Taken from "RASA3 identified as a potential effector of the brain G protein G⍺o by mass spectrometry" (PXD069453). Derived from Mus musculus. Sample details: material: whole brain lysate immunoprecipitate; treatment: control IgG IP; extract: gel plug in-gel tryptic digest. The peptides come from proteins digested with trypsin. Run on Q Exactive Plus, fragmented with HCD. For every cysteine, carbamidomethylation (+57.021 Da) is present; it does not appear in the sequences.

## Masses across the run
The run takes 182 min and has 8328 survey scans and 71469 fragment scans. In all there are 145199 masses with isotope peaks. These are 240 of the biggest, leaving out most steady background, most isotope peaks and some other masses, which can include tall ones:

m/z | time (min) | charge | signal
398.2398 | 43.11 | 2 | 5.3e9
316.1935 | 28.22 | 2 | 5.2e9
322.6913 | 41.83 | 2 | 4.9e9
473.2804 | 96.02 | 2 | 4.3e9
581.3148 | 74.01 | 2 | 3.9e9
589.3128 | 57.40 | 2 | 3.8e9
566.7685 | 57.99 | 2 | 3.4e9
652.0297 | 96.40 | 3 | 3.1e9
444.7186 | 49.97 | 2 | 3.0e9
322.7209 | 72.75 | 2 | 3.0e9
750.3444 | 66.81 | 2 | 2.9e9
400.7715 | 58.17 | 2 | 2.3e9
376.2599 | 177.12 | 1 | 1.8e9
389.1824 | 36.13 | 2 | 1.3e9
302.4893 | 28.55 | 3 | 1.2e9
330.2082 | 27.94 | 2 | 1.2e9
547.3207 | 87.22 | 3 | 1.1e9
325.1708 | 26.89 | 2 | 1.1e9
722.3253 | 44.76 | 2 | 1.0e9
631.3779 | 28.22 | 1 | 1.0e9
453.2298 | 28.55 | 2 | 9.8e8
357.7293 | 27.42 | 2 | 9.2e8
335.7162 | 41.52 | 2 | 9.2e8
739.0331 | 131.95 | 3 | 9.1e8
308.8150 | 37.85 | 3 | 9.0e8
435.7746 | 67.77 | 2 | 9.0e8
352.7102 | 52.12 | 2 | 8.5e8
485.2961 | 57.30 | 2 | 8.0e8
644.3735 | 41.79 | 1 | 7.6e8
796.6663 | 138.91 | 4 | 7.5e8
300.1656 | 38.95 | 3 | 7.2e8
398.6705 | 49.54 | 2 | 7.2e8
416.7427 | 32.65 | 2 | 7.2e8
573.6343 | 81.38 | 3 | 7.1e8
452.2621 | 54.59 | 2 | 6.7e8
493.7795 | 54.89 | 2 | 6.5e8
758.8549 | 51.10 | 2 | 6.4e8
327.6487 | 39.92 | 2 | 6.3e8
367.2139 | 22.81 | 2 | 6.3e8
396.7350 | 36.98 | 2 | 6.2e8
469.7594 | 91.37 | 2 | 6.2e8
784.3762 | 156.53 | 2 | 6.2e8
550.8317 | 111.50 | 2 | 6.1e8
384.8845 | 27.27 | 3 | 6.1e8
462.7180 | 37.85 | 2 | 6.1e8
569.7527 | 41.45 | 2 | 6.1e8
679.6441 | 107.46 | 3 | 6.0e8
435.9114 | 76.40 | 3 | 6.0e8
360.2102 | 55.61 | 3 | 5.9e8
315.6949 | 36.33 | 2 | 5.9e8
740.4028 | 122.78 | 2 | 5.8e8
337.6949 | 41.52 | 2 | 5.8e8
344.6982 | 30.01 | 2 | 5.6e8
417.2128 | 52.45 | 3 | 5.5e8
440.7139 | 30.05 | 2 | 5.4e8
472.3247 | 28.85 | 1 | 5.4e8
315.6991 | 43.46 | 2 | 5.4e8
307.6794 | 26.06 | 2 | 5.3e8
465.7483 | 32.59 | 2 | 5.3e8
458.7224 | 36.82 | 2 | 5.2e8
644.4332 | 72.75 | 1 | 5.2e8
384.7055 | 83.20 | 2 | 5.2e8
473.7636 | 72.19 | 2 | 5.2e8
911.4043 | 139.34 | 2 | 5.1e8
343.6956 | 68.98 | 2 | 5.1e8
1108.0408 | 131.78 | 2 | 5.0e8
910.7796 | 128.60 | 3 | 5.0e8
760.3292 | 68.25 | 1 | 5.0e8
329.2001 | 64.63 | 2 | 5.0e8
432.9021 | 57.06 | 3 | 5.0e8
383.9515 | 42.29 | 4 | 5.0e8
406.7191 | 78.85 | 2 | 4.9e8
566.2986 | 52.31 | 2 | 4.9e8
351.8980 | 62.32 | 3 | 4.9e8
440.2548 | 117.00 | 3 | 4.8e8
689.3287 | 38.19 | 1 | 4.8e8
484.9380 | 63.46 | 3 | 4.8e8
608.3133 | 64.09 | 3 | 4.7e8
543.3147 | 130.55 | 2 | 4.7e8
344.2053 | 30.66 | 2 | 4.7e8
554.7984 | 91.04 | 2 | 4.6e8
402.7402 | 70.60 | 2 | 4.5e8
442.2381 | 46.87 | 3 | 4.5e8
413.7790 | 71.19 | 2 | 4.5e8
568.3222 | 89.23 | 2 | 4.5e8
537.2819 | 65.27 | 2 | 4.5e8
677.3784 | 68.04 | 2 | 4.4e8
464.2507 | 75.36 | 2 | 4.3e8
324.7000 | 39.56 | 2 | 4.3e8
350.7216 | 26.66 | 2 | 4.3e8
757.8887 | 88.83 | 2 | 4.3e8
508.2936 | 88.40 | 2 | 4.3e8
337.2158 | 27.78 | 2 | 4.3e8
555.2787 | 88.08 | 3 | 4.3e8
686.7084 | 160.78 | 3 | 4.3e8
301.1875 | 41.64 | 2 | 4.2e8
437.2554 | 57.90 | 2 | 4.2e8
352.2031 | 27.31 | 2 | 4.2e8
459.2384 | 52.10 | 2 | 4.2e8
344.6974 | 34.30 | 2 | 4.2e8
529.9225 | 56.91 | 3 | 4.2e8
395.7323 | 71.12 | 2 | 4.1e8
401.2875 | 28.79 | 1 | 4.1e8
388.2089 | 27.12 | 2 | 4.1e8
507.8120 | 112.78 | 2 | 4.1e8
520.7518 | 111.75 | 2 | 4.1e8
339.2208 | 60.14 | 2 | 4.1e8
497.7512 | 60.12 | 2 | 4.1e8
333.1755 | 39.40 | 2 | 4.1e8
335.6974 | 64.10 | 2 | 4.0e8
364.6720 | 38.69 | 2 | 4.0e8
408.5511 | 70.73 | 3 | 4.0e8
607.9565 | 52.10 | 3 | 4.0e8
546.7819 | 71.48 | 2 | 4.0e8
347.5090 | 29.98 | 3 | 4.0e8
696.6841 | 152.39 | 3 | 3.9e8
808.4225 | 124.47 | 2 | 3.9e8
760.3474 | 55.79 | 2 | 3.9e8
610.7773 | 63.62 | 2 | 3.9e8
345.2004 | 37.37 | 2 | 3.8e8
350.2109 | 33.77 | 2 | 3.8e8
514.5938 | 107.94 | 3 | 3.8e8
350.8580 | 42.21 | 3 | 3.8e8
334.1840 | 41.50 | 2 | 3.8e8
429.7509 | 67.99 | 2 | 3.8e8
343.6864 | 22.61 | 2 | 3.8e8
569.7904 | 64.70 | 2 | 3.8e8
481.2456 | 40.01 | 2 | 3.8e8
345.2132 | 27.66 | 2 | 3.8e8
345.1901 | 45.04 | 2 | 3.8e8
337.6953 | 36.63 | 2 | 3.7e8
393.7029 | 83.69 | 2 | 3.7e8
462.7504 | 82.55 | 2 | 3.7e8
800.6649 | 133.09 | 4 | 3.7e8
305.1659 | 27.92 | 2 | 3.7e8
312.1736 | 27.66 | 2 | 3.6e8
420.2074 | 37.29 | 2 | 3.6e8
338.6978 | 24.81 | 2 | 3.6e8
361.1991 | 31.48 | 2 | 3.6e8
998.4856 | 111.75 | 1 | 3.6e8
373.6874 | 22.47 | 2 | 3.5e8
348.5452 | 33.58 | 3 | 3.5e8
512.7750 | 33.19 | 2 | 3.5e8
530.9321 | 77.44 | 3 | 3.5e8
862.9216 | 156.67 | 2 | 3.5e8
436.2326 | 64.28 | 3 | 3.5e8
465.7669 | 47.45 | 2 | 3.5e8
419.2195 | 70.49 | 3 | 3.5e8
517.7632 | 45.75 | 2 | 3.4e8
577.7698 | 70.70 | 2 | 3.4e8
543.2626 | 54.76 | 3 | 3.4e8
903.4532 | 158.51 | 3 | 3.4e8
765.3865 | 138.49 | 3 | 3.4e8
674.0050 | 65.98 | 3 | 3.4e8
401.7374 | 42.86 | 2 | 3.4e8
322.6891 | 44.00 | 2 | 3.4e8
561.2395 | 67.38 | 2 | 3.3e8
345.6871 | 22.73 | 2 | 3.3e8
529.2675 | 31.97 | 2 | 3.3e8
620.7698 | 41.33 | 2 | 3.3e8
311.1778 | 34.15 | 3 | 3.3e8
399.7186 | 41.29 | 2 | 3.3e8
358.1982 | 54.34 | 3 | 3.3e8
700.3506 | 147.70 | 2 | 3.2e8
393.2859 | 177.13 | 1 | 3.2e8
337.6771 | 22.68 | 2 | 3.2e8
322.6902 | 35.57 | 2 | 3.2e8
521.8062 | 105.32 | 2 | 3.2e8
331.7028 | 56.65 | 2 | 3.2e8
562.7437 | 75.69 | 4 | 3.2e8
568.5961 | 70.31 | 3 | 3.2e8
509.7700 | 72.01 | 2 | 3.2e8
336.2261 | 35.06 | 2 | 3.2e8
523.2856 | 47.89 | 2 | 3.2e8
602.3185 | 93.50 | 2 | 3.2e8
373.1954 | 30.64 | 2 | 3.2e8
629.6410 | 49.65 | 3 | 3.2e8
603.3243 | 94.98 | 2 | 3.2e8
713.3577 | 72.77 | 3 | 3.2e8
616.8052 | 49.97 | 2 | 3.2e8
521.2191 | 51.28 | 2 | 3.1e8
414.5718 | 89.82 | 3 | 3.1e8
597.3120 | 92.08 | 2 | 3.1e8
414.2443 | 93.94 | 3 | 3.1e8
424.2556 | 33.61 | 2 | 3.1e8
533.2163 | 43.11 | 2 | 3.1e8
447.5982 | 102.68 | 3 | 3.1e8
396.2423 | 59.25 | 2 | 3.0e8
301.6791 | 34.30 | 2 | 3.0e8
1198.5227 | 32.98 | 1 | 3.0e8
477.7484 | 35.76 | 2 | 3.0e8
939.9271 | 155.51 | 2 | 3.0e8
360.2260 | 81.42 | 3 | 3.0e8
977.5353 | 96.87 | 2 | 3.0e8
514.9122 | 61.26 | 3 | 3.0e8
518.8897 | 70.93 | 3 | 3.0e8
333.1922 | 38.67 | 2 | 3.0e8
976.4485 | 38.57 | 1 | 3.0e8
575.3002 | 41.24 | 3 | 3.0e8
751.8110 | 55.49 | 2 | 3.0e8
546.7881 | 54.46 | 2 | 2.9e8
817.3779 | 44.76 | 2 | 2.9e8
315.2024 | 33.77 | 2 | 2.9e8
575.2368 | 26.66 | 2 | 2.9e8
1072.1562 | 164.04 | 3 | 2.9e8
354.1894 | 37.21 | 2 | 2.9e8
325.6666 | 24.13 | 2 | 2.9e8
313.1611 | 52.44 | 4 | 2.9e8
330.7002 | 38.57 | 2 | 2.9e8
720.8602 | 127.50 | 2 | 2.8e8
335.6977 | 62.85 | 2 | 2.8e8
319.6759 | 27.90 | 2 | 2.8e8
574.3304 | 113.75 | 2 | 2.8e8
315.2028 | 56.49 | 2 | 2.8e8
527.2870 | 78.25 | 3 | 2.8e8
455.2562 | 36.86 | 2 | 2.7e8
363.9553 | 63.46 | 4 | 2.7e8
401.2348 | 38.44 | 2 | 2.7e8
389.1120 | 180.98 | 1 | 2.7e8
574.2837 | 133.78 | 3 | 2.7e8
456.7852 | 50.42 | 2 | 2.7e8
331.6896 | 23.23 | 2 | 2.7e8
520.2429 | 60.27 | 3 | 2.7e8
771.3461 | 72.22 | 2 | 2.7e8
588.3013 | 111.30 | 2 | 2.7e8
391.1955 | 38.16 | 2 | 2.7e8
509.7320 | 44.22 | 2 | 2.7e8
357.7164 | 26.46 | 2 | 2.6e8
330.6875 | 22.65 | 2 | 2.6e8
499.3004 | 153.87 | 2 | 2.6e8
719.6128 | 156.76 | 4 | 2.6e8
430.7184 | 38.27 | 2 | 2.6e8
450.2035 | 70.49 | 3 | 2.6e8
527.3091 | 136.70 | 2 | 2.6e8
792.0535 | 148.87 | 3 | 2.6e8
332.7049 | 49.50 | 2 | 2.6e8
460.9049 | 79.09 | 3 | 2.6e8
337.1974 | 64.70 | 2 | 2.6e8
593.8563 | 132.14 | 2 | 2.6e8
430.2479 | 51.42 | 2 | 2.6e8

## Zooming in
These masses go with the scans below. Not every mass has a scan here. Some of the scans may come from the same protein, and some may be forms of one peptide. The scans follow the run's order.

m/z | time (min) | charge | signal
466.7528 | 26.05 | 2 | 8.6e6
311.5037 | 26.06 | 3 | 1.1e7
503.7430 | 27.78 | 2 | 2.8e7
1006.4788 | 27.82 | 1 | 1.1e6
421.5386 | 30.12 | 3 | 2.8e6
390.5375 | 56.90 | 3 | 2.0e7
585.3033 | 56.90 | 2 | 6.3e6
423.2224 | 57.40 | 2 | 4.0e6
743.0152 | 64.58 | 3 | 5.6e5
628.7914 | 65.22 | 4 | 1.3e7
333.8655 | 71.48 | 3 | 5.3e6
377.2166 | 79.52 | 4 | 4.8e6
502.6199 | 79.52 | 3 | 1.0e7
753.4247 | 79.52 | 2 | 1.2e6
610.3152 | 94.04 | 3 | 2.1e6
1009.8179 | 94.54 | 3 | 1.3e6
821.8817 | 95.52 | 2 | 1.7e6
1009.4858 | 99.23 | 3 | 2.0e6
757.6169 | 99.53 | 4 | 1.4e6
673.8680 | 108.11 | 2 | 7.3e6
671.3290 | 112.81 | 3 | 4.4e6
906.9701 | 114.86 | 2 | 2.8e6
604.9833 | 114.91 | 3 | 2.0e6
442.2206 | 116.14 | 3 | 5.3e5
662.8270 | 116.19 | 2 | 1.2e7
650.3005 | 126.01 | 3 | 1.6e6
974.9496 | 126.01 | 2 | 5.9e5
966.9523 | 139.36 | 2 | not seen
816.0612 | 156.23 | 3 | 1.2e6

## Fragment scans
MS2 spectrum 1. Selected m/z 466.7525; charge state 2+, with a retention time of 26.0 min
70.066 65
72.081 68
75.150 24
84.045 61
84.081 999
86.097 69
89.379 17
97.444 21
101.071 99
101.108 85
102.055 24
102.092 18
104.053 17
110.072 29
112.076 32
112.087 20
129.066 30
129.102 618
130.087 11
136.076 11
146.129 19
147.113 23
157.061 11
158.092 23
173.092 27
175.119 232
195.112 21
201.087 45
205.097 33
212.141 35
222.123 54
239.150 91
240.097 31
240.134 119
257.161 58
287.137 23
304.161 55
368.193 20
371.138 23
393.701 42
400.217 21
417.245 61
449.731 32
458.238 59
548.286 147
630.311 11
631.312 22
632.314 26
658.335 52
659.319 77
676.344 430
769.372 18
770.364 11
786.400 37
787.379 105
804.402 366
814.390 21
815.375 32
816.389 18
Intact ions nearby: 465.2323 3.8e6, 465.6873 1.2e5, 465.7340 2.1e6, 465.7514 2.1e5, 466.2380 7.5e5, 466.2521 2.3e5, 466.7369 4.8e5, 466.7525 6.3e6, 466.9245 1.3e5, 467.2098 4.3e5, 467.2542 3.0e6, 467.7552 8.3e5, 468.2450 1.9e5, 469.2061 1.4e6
Best match: KQQMLER (almost certain, 99%)
Source protein: Spectrin beta chain (Sptbn2, Q68FG2)
Matched peaks: 84.045 = Imm-E-18, 84.081 = Imm-K-17, 86.097 = Imm-L/I, 101.071 = Imm-Q, 101.108 = a(1), 102.055 = Imm-E, 104.053 = Imm-M, 112.087 = Imm-R-17, 158.092 = y(1)-17, 175.119 = y(1), 239.150 = b(2)-18, 240.134 = b(2)-17, 257.161 = b(2), 287.137 = y(2)-17, 304.161 = y(2), 368.193 = b(3)-17, 393.701 = y(6)-18^2, 400.217 = y(3)-17, 417.245 = y(3), 458.238 = precursor-17^2, 548.286 = y(4), 658.335 = y(5)-18, 659.319 = y(5)-17, 676.344 = y(5), 787.379 = y(6)-17, 804.402 = y(6)

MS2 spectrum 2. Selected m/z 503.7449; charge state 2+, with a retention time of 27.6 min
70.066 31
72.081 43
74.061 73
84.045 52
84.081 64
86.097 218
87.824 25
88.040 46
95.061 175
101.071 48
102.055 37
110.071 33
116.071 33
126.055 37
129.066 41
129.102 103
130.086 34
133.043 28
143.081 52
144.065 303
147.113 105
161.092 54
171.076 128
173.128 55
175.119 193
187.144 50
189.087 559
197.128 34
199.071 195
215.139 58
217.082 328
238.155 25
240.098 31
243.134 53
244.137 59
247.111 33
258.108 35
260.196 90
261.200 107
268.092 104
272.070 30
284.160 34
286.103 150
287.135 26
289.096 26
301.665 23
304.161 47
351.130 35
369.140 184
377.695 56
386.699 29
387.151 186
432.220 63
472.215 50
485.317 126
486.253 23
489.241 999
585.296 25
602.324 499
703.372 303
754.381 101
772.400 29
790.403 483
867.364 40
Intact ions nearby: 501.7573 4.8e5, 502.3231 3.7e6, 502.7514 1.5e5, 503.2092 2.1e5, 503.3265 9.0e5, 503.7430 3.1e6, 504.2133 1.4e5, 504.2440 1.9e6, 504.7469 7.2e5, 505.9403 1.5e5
Best match: DTSTIGQER (almost certain, 99%)
Source protein: Spectrin beta chain (Sptbn2, Q68FG2)
Matched peaks: 74.061 = Imm-T, 84.045 = Imm-E-18, 86.097 = Imm-L/I, 88.040 = a(1), 101.071 = Imm-Q, 102.055 = Imm-E, 175.119 = y(1), 187.144 = internal TI-28, 189.087 = a(2), 197.128 = internal TI-18, 199.071 = b(2)-18, 215.139 = internal TI, 217.082 = b(2), 240.098 = internal QE-18, 258.108 = internal QE, 286.103 = b(3)-18, 287.135 = y(2)-17, 301.665 = y(5)^2, 304.161 = y(2), 386.699 = y(7)-18^2, 387.151 = b(4)-18, 432.220 = y(3), 472.215 = y(4)-17, 489.241 = y(4), 585.296 = y(5)-17, 602.324 = y(5), 703.372 = y(6), 772.400 = y(7)-18, 790.403 = y(7)

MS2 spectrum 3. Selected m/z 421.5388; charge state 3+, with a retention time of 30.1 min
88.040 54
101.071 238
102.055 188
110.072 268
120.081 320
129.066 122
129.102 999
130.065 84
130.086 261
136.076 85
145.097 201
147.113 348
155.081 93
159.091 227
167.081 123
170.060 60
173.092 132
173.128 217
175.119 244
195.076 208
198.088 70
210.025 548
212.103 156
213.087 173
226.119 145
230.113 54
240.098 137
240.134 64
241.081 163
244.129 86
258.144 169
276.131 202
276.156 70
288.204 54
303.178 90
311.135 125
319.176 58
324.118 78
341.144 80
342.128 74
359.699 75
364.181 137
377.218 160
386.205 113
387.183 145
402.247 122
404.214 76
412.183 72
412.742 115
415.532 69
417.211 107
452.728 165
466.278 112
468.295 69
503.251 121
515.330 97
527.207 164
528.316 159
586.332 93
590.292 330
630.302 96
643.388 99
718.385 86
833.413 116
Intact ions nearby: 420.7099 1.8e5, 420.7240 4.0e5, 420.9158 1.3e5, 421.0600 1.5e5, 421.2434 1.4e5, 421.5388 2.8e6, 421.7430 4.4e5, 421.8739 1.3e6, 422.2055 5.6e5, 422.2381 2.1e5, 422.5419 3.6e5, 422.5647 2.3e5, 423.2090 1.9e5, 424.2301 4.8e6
Best match: QETADKWQEK (almost certain, 99%)
Source protein: Spectrin beta chain (Sptbn2, Q68FG2)
Matched peaks: 88.040 = Imm-D, 101.071 = a(1), 102.055 = Imm-E, 129.102 = y(1)-18, 130.086 = y(1)-17, 147.113 = y(1), 159.091 = Imm-W, 230.113 = a(2), 240.098 = b(2)-18, 241.081 = b(2)-17, 258.144 = y(2)-18, 276.156 = y(2), 341.144 = b(3)-18, 342.128 = b(3)-17, 359.699 = y(5)^2, 386.205 = y(3)-18, 387.183 = y(3)-17, 404.214 = y(3), 412.183 = b(4)-18, 415.532 = precursor-18^3, 417.211 = y(6)^2, 452.728 = y(7)^2, 503.251 = y(8)^2, 527.207 = b(5)-18, 590.292 = y(4), 718.385 = y(5), 833.413 = y(6)

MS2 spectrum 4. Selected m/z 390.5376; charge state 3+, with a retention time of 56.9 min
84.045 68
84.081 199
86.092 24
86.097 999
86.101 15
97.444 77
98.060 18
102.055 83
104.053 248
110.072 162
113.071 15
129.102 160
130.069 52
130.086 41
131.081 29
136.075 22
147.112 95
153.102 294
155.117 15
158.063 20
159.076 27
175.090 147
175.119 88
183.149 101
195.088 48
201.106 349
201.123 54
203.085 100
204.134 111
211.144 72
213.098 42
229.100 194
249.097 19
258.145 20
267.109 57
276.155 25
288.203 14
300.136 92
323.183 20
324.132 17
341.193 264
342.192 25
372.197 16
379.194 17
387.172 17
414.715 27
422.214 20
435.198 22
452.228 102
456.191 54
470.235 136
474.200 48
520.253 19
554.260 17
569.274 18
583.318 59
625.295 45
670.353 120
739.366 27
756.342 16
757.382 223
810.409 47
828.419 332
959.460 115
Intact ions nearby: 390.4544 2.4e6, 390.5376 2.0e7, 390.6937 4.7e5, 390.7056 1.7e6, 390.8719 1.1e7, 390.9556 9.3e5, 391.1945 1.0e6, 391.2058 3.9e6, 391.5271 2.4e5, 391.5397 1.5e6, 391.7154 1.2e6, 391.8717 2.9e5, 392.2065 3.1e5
Best match: LPMASSLEHGK (almost certain, 99%)
Source protein: Spectrin beta chain (Sptbn2, Q68FG2)
Matched peaks: 84.045 = Imm-E-18, 84.081 = Imm-K-17, 86.097 = Imm-L/I, 102.055 = Imm-E, 104.053 = Imm-M, 110.072 = Imm-H, 129.102 = y(1)-18, 130.086 = y(1)-17, 131.081 = internal AS-28, 147.112 = y(1), 159.076 = internal AS, 175.090 = internal MA-28, 183.149 = a(2), 195.088 = internal HG, 201.106 = internal PM-28, 201.123 = internal SL, 203.085 = internal MA, 204.134 = y(2), 211.144 = b(2), 229.100 = internal PM, 249.097 = internal EH-18, 267.109 = internal EH, 300.136 = internal PMA, 323.183 = y(3)-18, 324.132 = internal EHG, 341.193 = y(3), 379.194 = y(7)^2, 414.715 = y(8)^2, 452.228 = y(4)-18, 470.235 = y(4), 474.200 = internal PMASS, 569.274 = b(6)-18, 583.318 = y(5), 670.353 = y(6), 739.366 = y(7)-18, 757.382 = y(7), 810.409 = y(8)-18, 828.419 = y(8), 959.460 = y(9)

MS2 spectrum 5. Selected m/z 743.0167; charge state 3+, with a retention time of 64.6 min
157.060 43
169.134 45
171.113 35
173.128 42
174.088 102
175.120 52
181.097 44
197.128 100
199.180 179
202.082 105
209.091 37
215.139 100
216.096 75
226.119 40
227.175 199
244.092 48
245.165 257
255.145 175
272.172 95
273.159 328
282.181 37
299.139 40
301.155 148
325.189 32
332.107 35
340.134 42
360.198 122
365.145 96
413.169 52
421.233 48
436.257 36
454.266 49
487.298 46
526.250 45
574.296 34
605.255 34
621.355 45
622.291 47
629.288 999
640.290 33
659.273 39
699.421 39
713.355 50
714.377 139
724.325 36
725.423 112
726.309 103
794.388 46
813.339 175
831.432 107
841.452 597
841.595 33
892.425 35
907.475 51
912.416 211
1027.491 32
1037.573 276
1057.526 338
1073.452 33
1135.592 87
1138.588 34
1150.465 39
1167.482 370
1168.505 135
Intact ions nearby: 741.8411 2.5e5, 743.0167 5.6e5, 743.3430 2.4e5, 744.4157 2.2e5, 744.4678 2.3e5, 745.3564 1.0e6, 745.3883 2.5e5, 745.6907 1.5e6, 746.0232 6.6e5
Best match: QPPTSEPM(ox)ASQPEGSLVDGQR (highly likely, 90%)
Source protein: Spectrin beta chain (Sptbn2, Q68FG2)
Matched peaks: 175.120 = y(1), 209.091 = b(2)-17, 226.119 = b(2), 360.198 = y(3), 574.296 = y(5), 622.291 = b(6)-18, 640.290 = b(6), 794.388 = y(15)^2, 831.432 = y(8), 1057.526 = y(10)

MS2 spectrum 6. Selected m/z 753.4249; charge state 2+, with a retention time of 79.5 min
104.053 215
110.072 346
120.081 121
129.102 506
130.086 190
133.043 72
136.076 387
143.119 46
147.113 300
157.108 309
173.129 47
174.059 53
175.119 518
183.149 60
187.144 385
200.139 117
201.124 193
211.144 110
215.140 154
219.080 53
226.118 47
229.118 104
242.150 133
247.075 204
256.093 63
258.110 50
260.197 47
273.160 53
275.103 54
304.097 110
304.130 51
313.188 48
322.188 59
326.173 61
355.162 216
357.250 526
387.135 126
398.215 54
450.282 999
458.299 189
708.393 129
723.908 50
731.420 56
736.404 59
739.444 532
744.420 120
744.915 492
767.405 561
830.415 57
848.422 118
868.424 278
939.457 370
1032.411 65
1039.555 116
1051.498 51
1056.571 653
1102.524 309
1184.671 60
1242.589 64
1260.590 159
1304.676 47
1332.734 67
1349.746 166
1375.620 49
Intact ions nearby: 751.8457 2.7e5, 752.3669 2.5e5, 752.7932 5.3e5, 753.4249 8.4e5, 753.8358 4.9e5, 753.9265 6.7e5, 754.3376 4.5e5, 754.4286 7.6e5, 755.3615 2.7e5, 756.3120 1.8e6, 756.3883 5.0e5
Best match: RQLLLDTTDKFR (highly likely, 90%)
Source protein: Spectrin beta chain (Sptbn2, Q68FG2)
Matched peaks: 120.081 = Imm-F, 157.108 = y(1)-18, 175.119 = y(1), 322.188 = y(2), 450.282 = y(3), 739.444 = b(6), 744.420 = precursor-18^2, 744.915 = precursor-17^2, 767.405 = y(6), 1056.571 = b(9), 1184.671 = b(10), 1349.746 = y(11)

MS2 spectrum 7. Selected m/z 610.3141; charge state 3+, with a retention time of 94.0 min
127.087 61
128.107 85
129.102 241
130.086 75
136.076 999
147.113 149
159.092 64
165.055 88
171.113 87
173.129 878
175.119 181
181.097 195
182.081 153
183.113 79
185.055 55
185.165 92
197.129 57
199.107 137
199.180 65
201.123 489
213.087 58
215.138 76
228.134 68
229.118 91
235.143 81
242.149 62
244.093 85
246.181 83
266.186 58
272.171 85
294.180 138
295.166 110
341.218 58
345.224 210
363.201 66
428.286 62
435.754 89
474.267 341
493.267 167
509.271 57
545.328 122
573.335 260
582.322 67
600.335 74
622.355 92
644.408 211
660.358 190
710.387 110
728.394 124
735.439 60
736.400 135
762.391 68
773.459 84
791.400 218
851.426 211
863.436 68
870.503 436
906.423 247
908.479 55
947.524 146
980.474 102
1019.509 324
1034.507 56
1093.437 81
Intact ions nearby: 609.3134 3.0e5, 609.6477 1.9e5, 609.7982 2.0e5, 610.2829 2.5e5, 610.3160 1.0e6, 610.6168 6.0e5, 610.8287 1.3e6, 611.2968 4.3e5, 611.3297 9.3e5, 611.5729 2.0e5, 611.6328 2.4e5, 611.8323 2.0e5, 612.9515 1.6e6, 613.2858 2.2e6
Best match: AMTM(ox)PPVSQPEGSIVLR (about even, 55%); AM(ox)TMPPVSQPEGSIVLR (less likely, 35%)
Same sequence; the site is what is uncertain.
Source protein: Spectrin beta chain (Sptbn2, Q68FG2)
Matched peaks, taking the likeliest candidate: 175.119 = y(1), 435.754 = y(8)^2, 509.271 = y(14)^3, 644.408 = y(6), 870.503 = y(8)

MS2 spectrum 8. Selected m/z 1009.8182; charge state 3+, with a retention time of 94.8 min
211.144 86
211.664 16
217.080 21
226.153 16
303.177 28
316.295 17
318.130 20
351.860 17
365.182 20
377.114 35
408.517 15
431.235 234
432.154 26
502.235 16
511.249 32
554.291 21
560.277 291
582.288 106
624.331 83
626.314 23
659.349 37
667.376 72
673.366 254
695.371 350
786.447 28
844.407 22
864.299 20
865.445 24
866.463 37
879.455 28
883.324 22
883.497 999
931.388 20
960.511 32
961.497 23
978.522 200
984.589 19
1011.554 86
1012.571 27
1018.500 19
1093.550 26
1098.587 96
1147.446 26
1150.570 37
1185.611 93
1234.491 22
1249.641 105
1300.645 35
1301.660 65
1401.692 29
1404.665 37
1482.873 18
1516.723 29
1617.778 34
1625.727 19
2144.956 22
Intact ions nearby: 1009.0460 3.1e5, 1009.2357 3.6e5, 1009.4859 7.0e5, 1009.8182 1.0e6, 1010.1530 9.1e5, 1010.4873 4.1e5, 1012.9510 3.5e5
Best match: LPPSTQAPSVN(deam)GVCTDTDSSQPLLEQQR at M+1 (highly likely, 90%)
Source protein: Spectrin beta chain (Sptbn2, Q68FG2)
Matched peaks: 211.144 = b(2), 217.080 = internal TD, 303.177 = y(2), 318.130 = internal TDT, 377.114 = internal CTD, 431.235 = y(3), 432.154 = internal N(deam)GVC, 511.249 = internal PPSTQ, 560.277 = y(4), 582.288 = internal PPSTQA, 624.331 = b(6), 667.376 = a(7), 673.366 = y(5), 695.371 = b(7), 786.447 = y(6), 866.463 = y(7)-17, 879.455 = b(9), 883.497 = y(7), 960.511 = b(10)-18, 961.497 = b(10)-17, 978.522 = b(10), 1011.554 = y(8), 1093.550 = b(11), 1098.587 = y(9), 1150.570 = b(12), 1185.611 = y(10), 1249.641 = b(13), 1300.645 = y(11), 1401.692 = y(12), 1516.723 = y(13), 1617.778 = y(14)

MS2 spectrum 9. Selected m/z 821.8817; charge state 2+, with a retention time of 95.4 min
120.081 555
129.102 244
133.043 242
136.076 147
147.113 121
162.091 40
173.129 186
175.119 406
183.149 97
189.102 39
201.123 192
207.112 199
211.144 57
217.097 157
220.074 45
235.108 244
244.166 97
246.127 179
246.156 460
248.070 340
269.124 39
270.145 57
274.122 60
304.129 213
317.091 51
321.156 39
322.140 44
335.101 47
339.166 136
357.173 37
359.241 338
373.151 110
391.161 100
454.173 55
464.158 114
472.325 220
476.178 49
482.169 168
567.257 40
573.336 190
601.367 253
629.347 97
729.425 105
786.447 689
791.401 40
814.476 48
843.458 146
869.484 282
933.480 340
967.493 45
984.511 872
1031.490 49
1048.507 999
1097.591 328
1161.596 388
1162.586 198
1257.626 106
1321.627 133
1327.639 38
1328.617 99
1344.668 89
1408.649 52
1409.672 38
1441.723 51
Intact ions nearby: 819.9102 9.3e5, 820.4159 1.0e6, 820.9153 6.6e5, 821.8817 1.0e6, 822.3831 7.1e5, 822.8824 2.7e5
Best match: FSSCIDM(ox)GQELLAR (almost certain, 99%)
Source protein: Spectrin beta chain (Sptbn2, Q68FG2)
Matched peaks: 120.081 = Imm-F, 133.043 = Imm-C(cam), 175.119 = y(1), 207.112 = a(2), 217.097 = b(2)-18, 220.074 = internal SC-28, 235.108 = b(2), 246.127 = internal CI-28, 246.156 = y(2), 248.070 = internal SC, 274.122 = internal CI, 304.129 = b(3)-18, 317.091 = internal SSC-18, 322.140 = b(3), 335.101 = internal SSC, 359.241 = y(3), 454.173 = a(4), 464.158 = b(4)-18, 472.325 = y(4), 476.178 = internal SCID, 482.169 = b(4), 601.367 = y(5), 729.425 = y(6), 786.447 = y(7), 869.484 = y(8)-64, 933.480 = y(8), 984.511 = y(9)-64, 1031.490 = y(9)-17, 1048.507 = y(9), 1097.591 = y(10)-64, 1161.596 = y(10), 1257.626 = y(11)-64, 1321.627 = y(11), 1408.649 = y(12)

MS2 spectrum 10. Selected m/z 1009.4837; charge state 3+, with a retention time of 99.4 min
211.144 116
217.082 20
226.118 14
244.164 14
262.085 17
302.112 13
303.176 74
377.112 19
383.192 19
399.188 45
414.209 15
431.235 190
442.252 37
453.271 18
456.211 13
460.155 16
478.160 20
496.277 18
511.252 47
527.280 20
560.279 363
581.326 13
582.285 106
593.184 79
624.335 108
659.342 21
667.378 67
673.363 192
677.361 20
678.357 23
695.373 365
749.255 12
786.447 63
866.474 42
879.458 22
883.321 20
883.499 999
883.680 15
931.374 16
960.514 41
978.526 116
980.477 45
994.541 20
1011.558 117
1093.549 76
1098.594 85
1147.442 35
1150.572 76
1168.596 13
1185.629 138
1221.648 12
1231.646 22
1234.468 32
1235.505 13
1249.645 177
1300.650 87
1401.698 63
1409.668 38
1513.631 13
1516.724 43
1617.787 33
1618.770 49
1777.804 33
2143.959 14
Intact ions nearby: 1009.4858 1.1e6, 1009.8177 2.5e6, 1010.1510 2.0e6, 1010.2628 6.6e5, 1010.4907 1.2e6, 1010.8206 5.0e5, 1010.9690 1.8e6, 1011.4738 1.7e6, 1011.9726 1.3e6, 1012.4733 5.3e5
Best match: LPPSTQAPSVN(deam)GVCTDTDSSQPLLEQQR (almost certain, 99%)
Source protein: Spectrin beta chain (Sptbn2, Q68FG2)
Matched peaks: 211.144 = b(2), 217.082 = internal TD, 226.118 = internal QP, 262.085 = internal CT, 303.176 = y(2), 377.112 = internal CTD, 383.192 = internal PPST, 399.188 = internal PSVN(deam), 414.209 = y(3)-17, 431.235 = y(3), 442.252 = y(7)^2, 453.271 = internal PLLE, 456.211 = internal PSVN(deam)G, 478.160 = internal CTDT, 496.277 = b(5), 511.252 = internal PPSTQ, 560.279 = y(4), 581.326 = internal PLLEQ, 582.285 = internal PPSTQA, 624.335 = b(6), 667.378 = a(7), 673.363 = y(5), 677.361 = b(7)-18, 695.373 = b(7), 786.447 = y(6), 866.474 = y(7)-17, 879.458 = b(9), 883.499 = y(7), 960.514 = b(10)-18, 978.526 = b(10), 994.541 = y(8)-17, 1011.558 = y(8), 1093.549 = b(11), 1098.594 = y(9), 1150.572 = b(12), 1168.596 = y(10)-17, 1185.629 = y(10), 1221.648 = a(13), 1249.645 = b(13), 1300.650 = y(11), 1401.698 = y(12), 1409.668 = b(14), 1516.724 = y(13), 1777.804 = y(15), 2143.959 = b(21)

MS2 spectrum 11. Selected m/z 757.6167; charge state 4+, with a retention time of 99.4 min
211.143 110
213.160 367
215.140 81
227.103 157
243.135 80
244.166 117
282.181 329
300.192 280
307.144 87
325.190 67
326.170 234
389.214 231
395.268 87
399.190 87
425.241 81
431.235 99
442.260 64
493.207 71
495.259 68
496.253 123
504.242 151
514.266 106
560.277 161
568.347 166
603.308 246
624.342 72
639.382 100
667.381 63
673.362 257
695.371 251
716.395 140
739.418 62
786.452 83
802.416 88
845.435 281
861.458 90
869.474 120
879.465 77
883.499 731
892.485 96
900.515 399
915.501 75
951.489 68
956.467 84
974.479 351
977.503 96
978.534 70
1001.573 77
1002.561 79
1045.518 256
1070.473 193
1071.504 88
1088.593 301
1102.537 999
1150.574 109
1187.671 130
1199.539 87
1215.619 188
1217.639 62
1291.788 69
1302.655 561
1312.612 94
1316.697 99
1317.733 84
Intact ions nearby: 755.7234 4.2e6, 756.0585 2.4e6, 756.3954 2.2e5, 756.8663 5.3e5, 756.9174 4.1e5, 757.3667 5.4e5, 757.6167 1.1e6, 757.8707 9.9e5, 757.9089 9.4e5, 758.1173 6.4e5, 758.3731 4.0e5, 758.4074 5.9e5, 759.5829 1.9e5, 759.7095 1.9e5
Best match: LPPSTQAPSVN(deam)GVCTDTDSSQPLLEQQR at M+1 (highly likely, 90%)
Source protein: Spectrin beta chain (Sptbn2, Q68FG2)
Matched peaks: 211.143 = b(2), 399.190 = internal PSVN(deam), 431.235 = y(3), 442.260 = y(7)^2, 560.277 = y(4), 624.342 = b(6), 667.381 = a(7), 673.362 = y(5), 695.371 = b(7), 786.452 = y(6), 861.458 = b(9)-18, 879.465 = b(9), 883.499 = y(7), 978.534 = b(10), 1150.574 = b(12)

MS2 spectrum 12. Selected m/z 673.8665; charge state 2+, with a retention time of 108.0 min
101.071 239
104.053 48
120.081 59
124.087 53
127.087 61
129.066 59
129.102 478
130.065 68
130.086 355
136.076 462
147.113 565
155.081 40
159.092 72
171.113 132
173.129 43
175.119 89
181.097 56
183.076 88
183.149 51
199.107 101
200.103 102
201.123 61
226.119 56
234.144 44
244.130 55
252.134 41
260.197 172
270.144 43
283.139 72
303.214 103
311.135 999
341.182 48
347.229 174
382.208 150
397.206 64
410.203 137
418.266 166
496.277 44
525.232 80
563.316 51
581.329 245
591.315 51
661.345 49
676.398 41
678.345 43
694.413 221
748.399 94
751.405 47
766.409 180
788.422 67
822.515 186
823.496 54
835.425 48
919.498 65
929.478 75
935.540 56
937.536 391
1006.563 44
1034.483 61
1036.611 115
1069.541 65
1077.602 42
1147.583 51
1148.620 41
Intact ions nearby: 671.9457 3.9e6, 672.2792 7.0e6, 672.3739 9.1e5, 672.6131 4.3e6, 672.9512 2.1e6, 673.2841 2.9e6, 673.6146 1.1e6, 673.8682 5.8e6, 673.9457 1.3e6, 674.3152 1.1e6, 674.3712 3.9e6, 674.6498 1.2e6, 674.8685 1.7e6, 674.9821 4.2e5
Best match: (pyro)-QAQVDKLYASLK (almost certain, 99%)
Source protein: Spectrin beta chain (Sptbn2, Q68FG2)
Matched peaks: 101.071 = Imm-Q, 129.102 = y(1)-18, 130.086 = y(1)-17, 136.076 = Imm-Y, 147.113 = y(1), 155.081 = a(2), 173.129 = internal SL-28, 183.076 = b(2), 200.103 = internal AQ, 201.123 = internal SL, 244.130 = internal DK, 260.197 = y(2), 283.139 = a(3), 311.135 = b(3), 347.229 = y(3), 382.208 = a(4), 410.203 = b(4), 418.266 = y(4), 525.232 = b(5), 563.316 = y(5)-18, 581.329 = y(5), 676.398 = y(6)-18, 694.413 = y(6), 748.399 = b(7)-18, 766.409 = b(7), 822.515 = y(7), 929.478 = b(8), 937.536 = y(8), 1036.611 = y(9), 1069.541 = b(10)-18

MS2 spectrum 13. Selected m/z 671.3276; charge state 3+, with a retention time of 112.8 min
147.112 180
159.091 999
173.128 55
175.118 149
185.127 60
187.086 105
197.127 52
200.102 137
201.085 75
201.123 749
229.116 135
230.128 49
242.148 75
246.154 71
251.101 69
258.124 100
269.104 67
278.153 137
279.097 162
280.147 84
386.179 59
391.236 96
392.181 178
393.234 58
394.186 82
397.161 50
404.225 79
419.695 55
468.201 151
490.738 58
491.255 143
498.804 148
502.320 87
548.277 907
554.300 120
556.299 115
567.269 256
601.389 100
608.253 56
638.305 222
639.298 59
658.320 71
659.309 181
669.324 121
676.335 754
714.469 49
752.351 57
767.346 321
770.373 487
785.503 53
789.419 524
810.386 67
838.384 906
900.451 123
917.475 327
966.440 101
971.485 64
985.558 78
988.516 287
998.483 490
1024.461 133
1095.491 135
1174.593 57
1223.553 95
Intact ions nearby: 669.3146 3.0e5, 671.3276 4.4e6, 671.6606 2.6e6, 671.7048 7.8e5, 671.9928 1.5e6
Best match: HMQAVAEAWAQLQGSSAAR (almost certain, 99%)
Source protein: Spectrin beta chain (Sptbn2, Q68FG2)
Matched peaks: 159.091 = Imm-W, 175.118 = y(1), 200.102 = internal QA, 201.085 = internal AE, 230.128 = internal AW-28, 242.148 = internal QL, 246.154 = y(2), 258.124 = internal AW, 269.104 = b(2), 386.179 = internal WAQ, 397.161 = b(3), 404.225 = y(4), 419.695 = b(8)^2, 468.201 = b(4), 491.255 = y(5), 548.277 = y(6), 567.269 = b(5), 638.305 = b(6), 658.320 = y(7)-18, 659.309 = y(7)-17, 676.335 = y(7), 752.351 = b(14)-18^2, 767.346 = b(7), 789.419 = y(8), 810.386 = a(8), 838.384 = b(8), 900.451 = y(9)-17, 917.475 = y(9), 971.485 = y(10)-17, 988.516 = y(10), 1024.461 = b(9), 1095.491 = b(10), 1174.593 = y(11), 1223.553 = b(11)

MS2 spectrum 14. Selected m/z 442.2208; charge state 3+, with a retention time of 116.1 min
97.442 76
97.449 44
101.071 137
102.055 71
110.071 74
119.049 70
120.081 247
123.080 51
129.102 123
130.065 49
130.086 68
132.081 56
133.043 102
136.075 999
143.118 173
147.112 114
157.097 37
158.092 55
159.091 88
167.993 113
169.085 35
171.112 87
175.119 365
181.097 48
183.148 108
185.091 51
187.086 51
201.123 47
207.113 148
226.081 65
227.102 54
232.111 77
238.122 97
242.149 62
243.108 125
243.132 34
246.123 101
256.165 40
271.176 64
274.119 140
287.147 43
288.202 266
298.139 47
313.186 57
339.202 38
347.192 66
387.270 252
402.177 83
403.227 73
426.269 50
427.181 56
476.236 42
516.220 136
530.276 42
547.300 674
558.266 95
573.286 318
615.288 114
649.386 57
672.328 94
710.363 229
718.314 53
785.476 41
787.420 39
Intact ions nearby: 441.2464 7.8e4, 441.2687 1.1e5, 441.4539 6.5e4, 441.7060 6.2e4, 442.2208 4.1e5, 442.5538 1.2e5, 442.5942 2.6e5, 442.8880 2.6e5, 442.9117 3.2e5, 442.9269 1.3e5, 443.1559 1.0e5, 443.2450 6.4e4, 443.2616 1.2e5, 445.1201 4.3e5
Best match: SWQNVYCVLR (almost certain, 98%)
Source protein: Spectrin beta chain (Sptbn2, Q68FG2)
Matched peaks: 101.071 = Imm-Q, 133.043 = Imm-C(cam), 136.075 = Imm-Y, 158.092 = y(1)-17, 159.091 = Imm-W, 175.119 = y(1), 243.108 = internal QN, 246.123 = a(2), 271.176 = y(2)-17, 274.119 = b(2), 288.202 = y(2), 387.270 = y(3), 402.177 = b(3), 516.220 = b(4), 530.276 = y(4)-17, 547.300 = y(4), 615.288 = b(5), 710.363 = y(5)

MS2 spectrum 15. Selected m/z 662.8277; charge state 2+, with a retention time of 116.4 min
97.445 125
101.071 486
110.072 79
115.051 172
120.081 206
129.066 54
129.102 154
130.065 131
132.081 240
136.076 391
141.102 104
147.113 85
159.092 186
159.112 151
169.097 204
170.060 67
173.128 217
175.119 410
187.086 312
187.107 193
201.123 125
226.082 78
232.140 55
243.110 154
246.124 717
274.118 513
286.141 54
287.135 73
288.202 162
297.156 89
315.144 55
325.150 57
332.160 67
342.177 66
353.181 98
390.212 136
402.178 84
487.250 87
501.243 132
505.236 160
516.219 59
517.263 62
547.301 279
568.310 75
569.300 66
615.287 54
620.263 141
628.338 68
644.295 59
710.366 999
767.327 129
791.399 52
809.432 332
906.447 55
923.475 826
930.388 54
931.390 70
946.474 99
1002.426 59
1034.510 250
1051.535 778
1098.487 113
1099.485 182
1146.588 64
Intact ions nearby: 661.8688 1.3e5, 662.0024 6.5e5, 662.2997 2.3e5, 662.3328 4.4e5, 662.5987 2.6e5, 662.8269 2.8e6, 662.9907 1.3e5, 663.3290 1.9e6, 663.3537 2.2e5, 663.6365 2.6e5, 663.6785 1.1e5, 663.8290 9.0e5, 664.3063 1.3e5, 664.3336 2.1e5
Same neutral mass as scan 14, at another charge and at about the same time. Recurring here: that scan's b(2), b(3), b(4), b(5), y(1), y(2), y(4) and y(5).
Best match: SWQNVYCVLR (almost certain, 99%)
Source protein: Spectrin beta chain (Sptbn2, Q68FG2)
Matched peaks: 101.071 = Imm-Q, 136.076 = Imm-Y, 159.092 = Imm-W, 175.119 = y(1), 243.110 = internal QN, 246.124 = a(2), 274.118 = b(2), 288.202 = y(2), 315.144 = internal WQ, 342.177 = internal QNV, 402.178 = b(3), 505.236 = internal QNVY, 516.219 = b(4), 547.301 = y(4), 615.287 = b(5), 710.366 = y(5), 809.432 = y(6), 906.447 = y(7)-17, 923.475 = y(7), 1034.510 = y(8)-17, 1051.535 = y(8)

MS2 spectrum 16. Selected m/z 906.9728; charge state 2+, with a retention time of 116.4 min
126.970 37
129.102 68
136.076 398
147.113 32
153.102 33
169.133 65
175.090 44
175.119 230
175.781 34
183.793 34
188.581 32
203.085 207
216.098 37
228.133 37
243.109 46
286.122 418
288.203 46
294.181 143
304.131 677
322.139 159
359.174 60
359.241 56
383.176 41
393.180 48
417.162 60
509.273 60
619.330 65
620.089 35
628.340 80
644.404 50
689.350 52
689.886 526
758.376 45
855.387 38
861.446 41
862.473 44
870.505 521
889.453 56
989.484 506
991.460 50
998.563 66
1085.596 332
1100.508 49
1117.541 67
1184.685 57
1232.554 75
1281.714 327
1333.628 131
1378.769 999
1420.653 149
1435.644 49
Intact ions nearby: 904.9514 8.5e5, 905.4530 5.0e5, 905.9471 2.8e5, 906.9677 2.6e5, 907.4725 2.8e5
Best match: AMTMPPVSQPEGSIVLR (almost certain, 99%)
Source protein: Spectrin beta chain (Sptbn2, Q68FG2)
Matched peaks: 175.090 = a(2), 175.119 = y(1), 203.085 = b(2), 216.098 = internal SQ, 286.122 = b(3)-18, 288.203 = y(2), 294.181 = internal PPV, 304.131 = b(3), 417.162 = b(4)-18, 509.273 = internal PPVSQ, 644.404 = y(6), 689.886 = y(13)^2, 870.505 = y(8), 998.563 = y(9), 1085.596 = y(10), 1281.714 = y(12), 1378.769 = y(13)

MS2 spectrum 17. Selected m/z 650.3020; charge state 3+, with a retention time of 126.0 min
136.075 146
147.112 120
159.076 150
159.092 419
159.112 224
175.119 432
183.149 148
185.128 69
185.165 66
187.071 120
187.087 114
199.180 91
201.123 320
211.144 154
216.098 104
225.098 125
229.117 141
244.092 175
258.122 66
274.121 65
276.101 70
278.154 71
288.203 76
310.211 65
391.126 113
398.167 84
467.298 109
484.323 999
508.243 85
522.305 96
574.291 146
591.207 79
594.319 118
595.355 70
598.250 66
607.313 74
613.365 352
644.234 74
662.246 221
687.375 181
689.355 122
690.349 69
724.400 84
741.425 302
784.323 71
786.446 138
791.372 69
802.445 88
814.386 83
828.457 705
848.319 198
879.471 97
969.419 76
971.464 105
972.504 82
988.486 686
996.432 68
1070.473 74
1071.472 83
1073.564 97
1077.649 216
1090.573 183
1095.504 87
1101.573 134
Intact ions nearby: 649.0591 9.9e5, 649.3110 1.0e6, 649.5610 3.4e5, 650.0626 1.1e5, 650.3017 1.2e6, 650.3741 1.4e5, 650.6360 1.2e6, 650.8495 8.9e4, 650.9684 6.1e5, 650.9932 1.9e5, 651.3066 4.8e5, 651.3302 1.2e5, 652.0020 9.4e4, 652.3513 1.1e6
Best match: DAGM(ox)AEAWLCSQEPLVR (almost certain, 99%)
Source protein: Spectrin beta chain (Sptbn2, Q68FG2)
Matched peaks: 159.076 = a(2), 159.092 = Imm-W, 175.119 = y(1), 183.149 = internal PL-28, 187.071 = b(2), 211.144 = internal PL, 216.098 = a(3), 244.092 = b(3), 258.122 = internal AW, 274.121 = internal LC, 276.101 = internal AGM(ox), 310.211 = internal PLV, 391.126 = b(4), 398.167 = b(5)-64, 467.298 = y(4)-17, 484.323 = y(4), 591.207 = b(6), 595.355 = y(5)-18, 598.250 = b(7)-64, 613.365 = y(5), 644.234 = b(7)-18, 662.246 = b(7), 724.400 = y(6)-17, 741.425 = y(6), 784.323 = b(8)-64, 828.457 = y(7), 848.319 = b(8), 971.464 = y(8)-17, 988.486 = y(8), 1101.573 = y(9)

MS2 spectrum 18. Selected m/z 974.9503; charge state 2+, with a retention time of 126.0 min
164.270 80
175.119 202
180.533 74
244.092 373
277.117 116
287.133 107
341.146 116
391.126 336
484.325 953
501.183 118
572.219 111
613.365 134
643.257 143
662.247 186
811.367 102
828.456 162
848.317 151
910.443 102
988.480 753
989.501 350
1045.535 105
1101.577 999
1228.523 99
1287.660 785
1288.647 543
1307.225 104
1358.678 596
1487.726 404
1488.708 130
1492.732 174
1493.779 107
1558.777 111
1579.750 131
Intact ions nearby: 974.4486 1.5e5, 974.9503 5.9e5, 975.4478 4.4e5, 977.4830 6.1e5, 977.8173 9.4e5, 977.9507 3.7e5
Same neutral mass as scan 17, in a different charge state and at about the same time. The peaks in common include that scan's b(7), b(8), y(1), y(4), y(5), y(7), y(8) and y(9).
Best match: DAGM(ox)AEAWLCSQEPLVR (almost certain, 99%)
Source protein: Spectrin beta chain (Sptbn2, Q68FG2)
Matched peaks: 175.119 = y(1), 244.092 = b(3), 391.126 = b(4), 484.325 = y(4), 613.365 = y(5), 662.247 = b(7), 828.456 = y(7), 848.317 = b(8), 988.480 = y(8), 1101.577 = y(9), 1287.660 = y(10), 1358.678 = y(11), 1487.726 = y(12), 1558.777 = y(13)

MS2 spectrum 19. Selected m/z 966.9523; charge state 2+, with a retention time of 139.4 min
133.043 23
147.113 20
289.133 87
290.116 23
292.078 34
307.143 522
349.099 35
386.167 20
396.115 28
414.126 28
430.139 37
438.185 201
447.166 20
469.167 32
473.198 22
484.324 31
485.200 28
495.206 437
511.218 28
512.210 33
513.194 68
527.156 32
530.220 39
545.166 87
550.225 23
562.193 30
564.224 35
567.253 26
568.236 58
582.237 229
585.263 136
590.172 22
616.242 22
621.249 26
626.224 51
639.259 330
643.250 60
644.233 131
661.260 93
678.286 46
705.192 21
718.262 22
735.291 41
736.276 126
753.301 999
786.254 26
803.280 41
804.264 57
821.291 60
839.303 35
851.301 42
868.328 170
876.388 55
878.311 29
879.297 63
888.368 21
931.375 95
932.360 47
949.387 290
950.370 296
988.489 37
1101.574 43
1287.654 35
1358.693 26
Relative to scan 17, the neutral mass is about 15.99 Da lighter. Recurring here: that scan's y(4), y(8) and y(9).
Best match: DAGMAEAWLCSQEPLVR (highly likely, 90%)
Source protein: Spectrin beta chain (Sptbn2, Q68FG2)
Matched peaks: 133.043 = Imm-C(cam), 484.324 = y(4), 988.489 = y(8), 1101.574 = y(9), 1287.654 = y(10), 1358.693 = y(11)

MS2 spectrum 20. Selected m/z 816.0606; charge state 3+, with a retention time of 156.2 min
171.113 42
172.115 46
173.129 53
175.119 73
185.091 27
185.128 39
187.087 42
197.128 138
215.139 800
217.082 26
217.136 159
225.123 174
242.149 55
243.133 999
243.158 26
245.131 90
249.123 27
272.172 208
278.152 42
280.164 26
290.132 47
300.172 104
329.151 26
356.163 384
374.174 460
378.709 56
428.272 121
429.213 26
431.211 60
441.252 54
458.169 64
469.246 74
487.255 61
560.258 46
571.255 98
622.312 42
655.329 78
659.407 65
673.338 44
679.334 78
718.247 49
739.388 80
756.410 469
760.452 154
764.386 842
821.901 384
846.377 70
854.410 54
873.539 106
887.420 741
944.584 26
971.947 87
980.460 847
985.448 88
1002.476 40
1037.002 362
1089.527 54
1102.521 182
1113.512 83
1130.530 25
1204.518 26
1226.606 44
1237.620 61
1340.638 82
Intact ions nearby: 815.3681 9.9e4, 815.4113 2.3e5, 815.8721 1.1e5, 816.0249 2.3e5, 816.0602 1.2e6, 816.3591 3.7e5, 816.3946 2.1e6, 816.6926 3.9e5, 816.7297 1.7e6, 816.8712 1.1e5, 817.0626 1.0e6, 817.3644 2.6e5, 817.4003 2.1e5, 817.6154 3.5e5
Best match: ELMLWMDGINLQMDAQERPR (almost certain, 99%)
Source protein: Spectrin beta chain (Sptbn2, Q68FG2)
Matched peaks: 171.113 = internal GI, 175.119 = y(1), 215.139 = a(2), 217.136 = internal LM-28, 225.123 = b(2)-18, 242.149 = internal LQ, 243.133 = b(2), 245.131 = internal LM, 272.172 = y(2), 300.172 = internal LW, 356.163 = b(3)-18, 374.174 = b(3), 378.709 = y(6)^2, 428.272 = y(3), 431.211 = internal MLW, 469.246 = b(4)-18, 487.255 = b(4), 622.312 = y(10)^2, 655.329 = b(5)-18, 673.338 = b(5), 679.334 = y(11)^2, 739.388 = y(6)-17, 756.410 = y(6), 764.386 = y(13)^2, 821.901 = y(14)^2, 854.410 = y(7)-17, 887.420 = y(15)^2, 971.947 = y(16)-17^2, 980.460 = y(16)^2, 985.448 = y(8)-17, 1002.476 = y(8), 1037.002 = y(17)^2, 1102.521 = y(18)^2, 1113.512 = y(9)-17, 1130.530 = y(9), 1340.638 = y(11)-17

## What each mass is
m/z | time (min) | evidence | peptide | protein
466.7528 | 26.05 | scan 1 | KQQMLER | Sptbn2
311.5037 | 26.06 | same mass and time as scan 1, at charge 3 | KQQMLER | Sptbn2
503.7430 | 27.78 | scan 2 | DTSTIGQER | Sptbn2
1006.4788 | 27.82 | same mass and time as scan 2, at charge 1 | DTSTIGQER | Sptbn2
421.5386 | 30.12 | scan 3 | QETADKWQEK | Sptbn2
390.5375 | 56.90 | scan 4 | LPMASSLEHGK | Sptbn2
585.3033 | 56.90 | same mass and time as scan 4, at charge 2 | LPMASSLEHGK | Sptbn2
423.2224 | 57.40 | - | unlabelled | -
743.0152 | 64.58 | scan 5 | QPPTSEPM(ox)ASQPEGSLVDGQR | Sptbn2
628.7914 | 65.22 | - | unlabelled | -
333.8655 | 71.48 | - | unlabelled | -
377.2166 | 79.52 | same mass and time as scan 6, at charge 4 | RQLLLDTTDKFR | Sptbn2
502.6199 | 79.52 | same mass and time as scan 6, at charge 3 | RQLLLDTTDKFR | Sptbn2
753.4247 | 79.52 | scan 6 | RQLLLDTTDKFR | Sptbn2
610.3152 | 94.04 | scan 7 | AMTM(ox)PPVSQPEGSIVLR (site uncertain) | Sptbn2
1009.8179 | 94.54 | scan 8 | LPPSTQAPSVN(deam)GVCTDTDSSQPLLEQQR at M+1 | Sptbn2
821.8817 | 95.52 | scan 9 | FSSCIDM(ox)GQELLAR | Sptbn2
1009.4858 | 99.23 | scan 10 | LPPSTQAPSVN(deam)GVCTDTDSSQPLLEQQR | Sptbn2
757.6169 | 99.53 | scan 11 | LPPSTQAPSVN(deam)GVCTDTDSSQPLLEQQR at M+1 | Sptbn2
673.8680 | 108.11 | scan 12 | (pyro)-QAQVDKLYASLK | Sptbn2
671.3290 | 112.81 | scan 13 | HMQAVAEAWAQLQGSSAAR | Sptbn2
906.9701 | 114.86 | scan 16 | AMTMPPVSQPEGSIVLR | Sptbn2
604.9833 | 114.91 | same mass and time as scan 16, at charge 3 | AMTMPPVSQPEGSIVLR | Sptbn2
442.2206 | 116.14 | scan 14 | SWQNVYCVLR | Sptbn2
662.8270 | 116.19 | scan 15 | SWQNVYCVLR | Sptbn2
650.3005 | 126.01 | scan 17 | DAGM(ox)AEAWLCSQEPLVR | Sptbn2
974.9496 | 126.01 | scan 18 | DAGM(ox)AEAWLCSQEPLVR | Sptbn2
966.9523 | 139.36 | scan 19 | DAGMAEAWLCSQEPLVR | Sptbn2
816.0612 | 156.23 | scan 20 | ELMLWMDGINLQMDAQERPR | Sptbn2

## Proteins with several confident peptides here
- Scans 1, 2, 3, 4, 5, 6, 7, 8, 9, 10, 11, 12, 13, 14, 15, 16, 17, 18, 19 and 20: 14 peptides of Spectrin beta chain (Sptbn2, Q68FG2). These scans cover residues 1424-1430, 1508-1518, 1669-1680, 1742-1750, 1881-1911, 1918-1937, 1963-1976, 1996-2005, 2021-2037, 2097-2117, 2130-2157, 2242-2251 and 2352-2368 of its 2388 residues.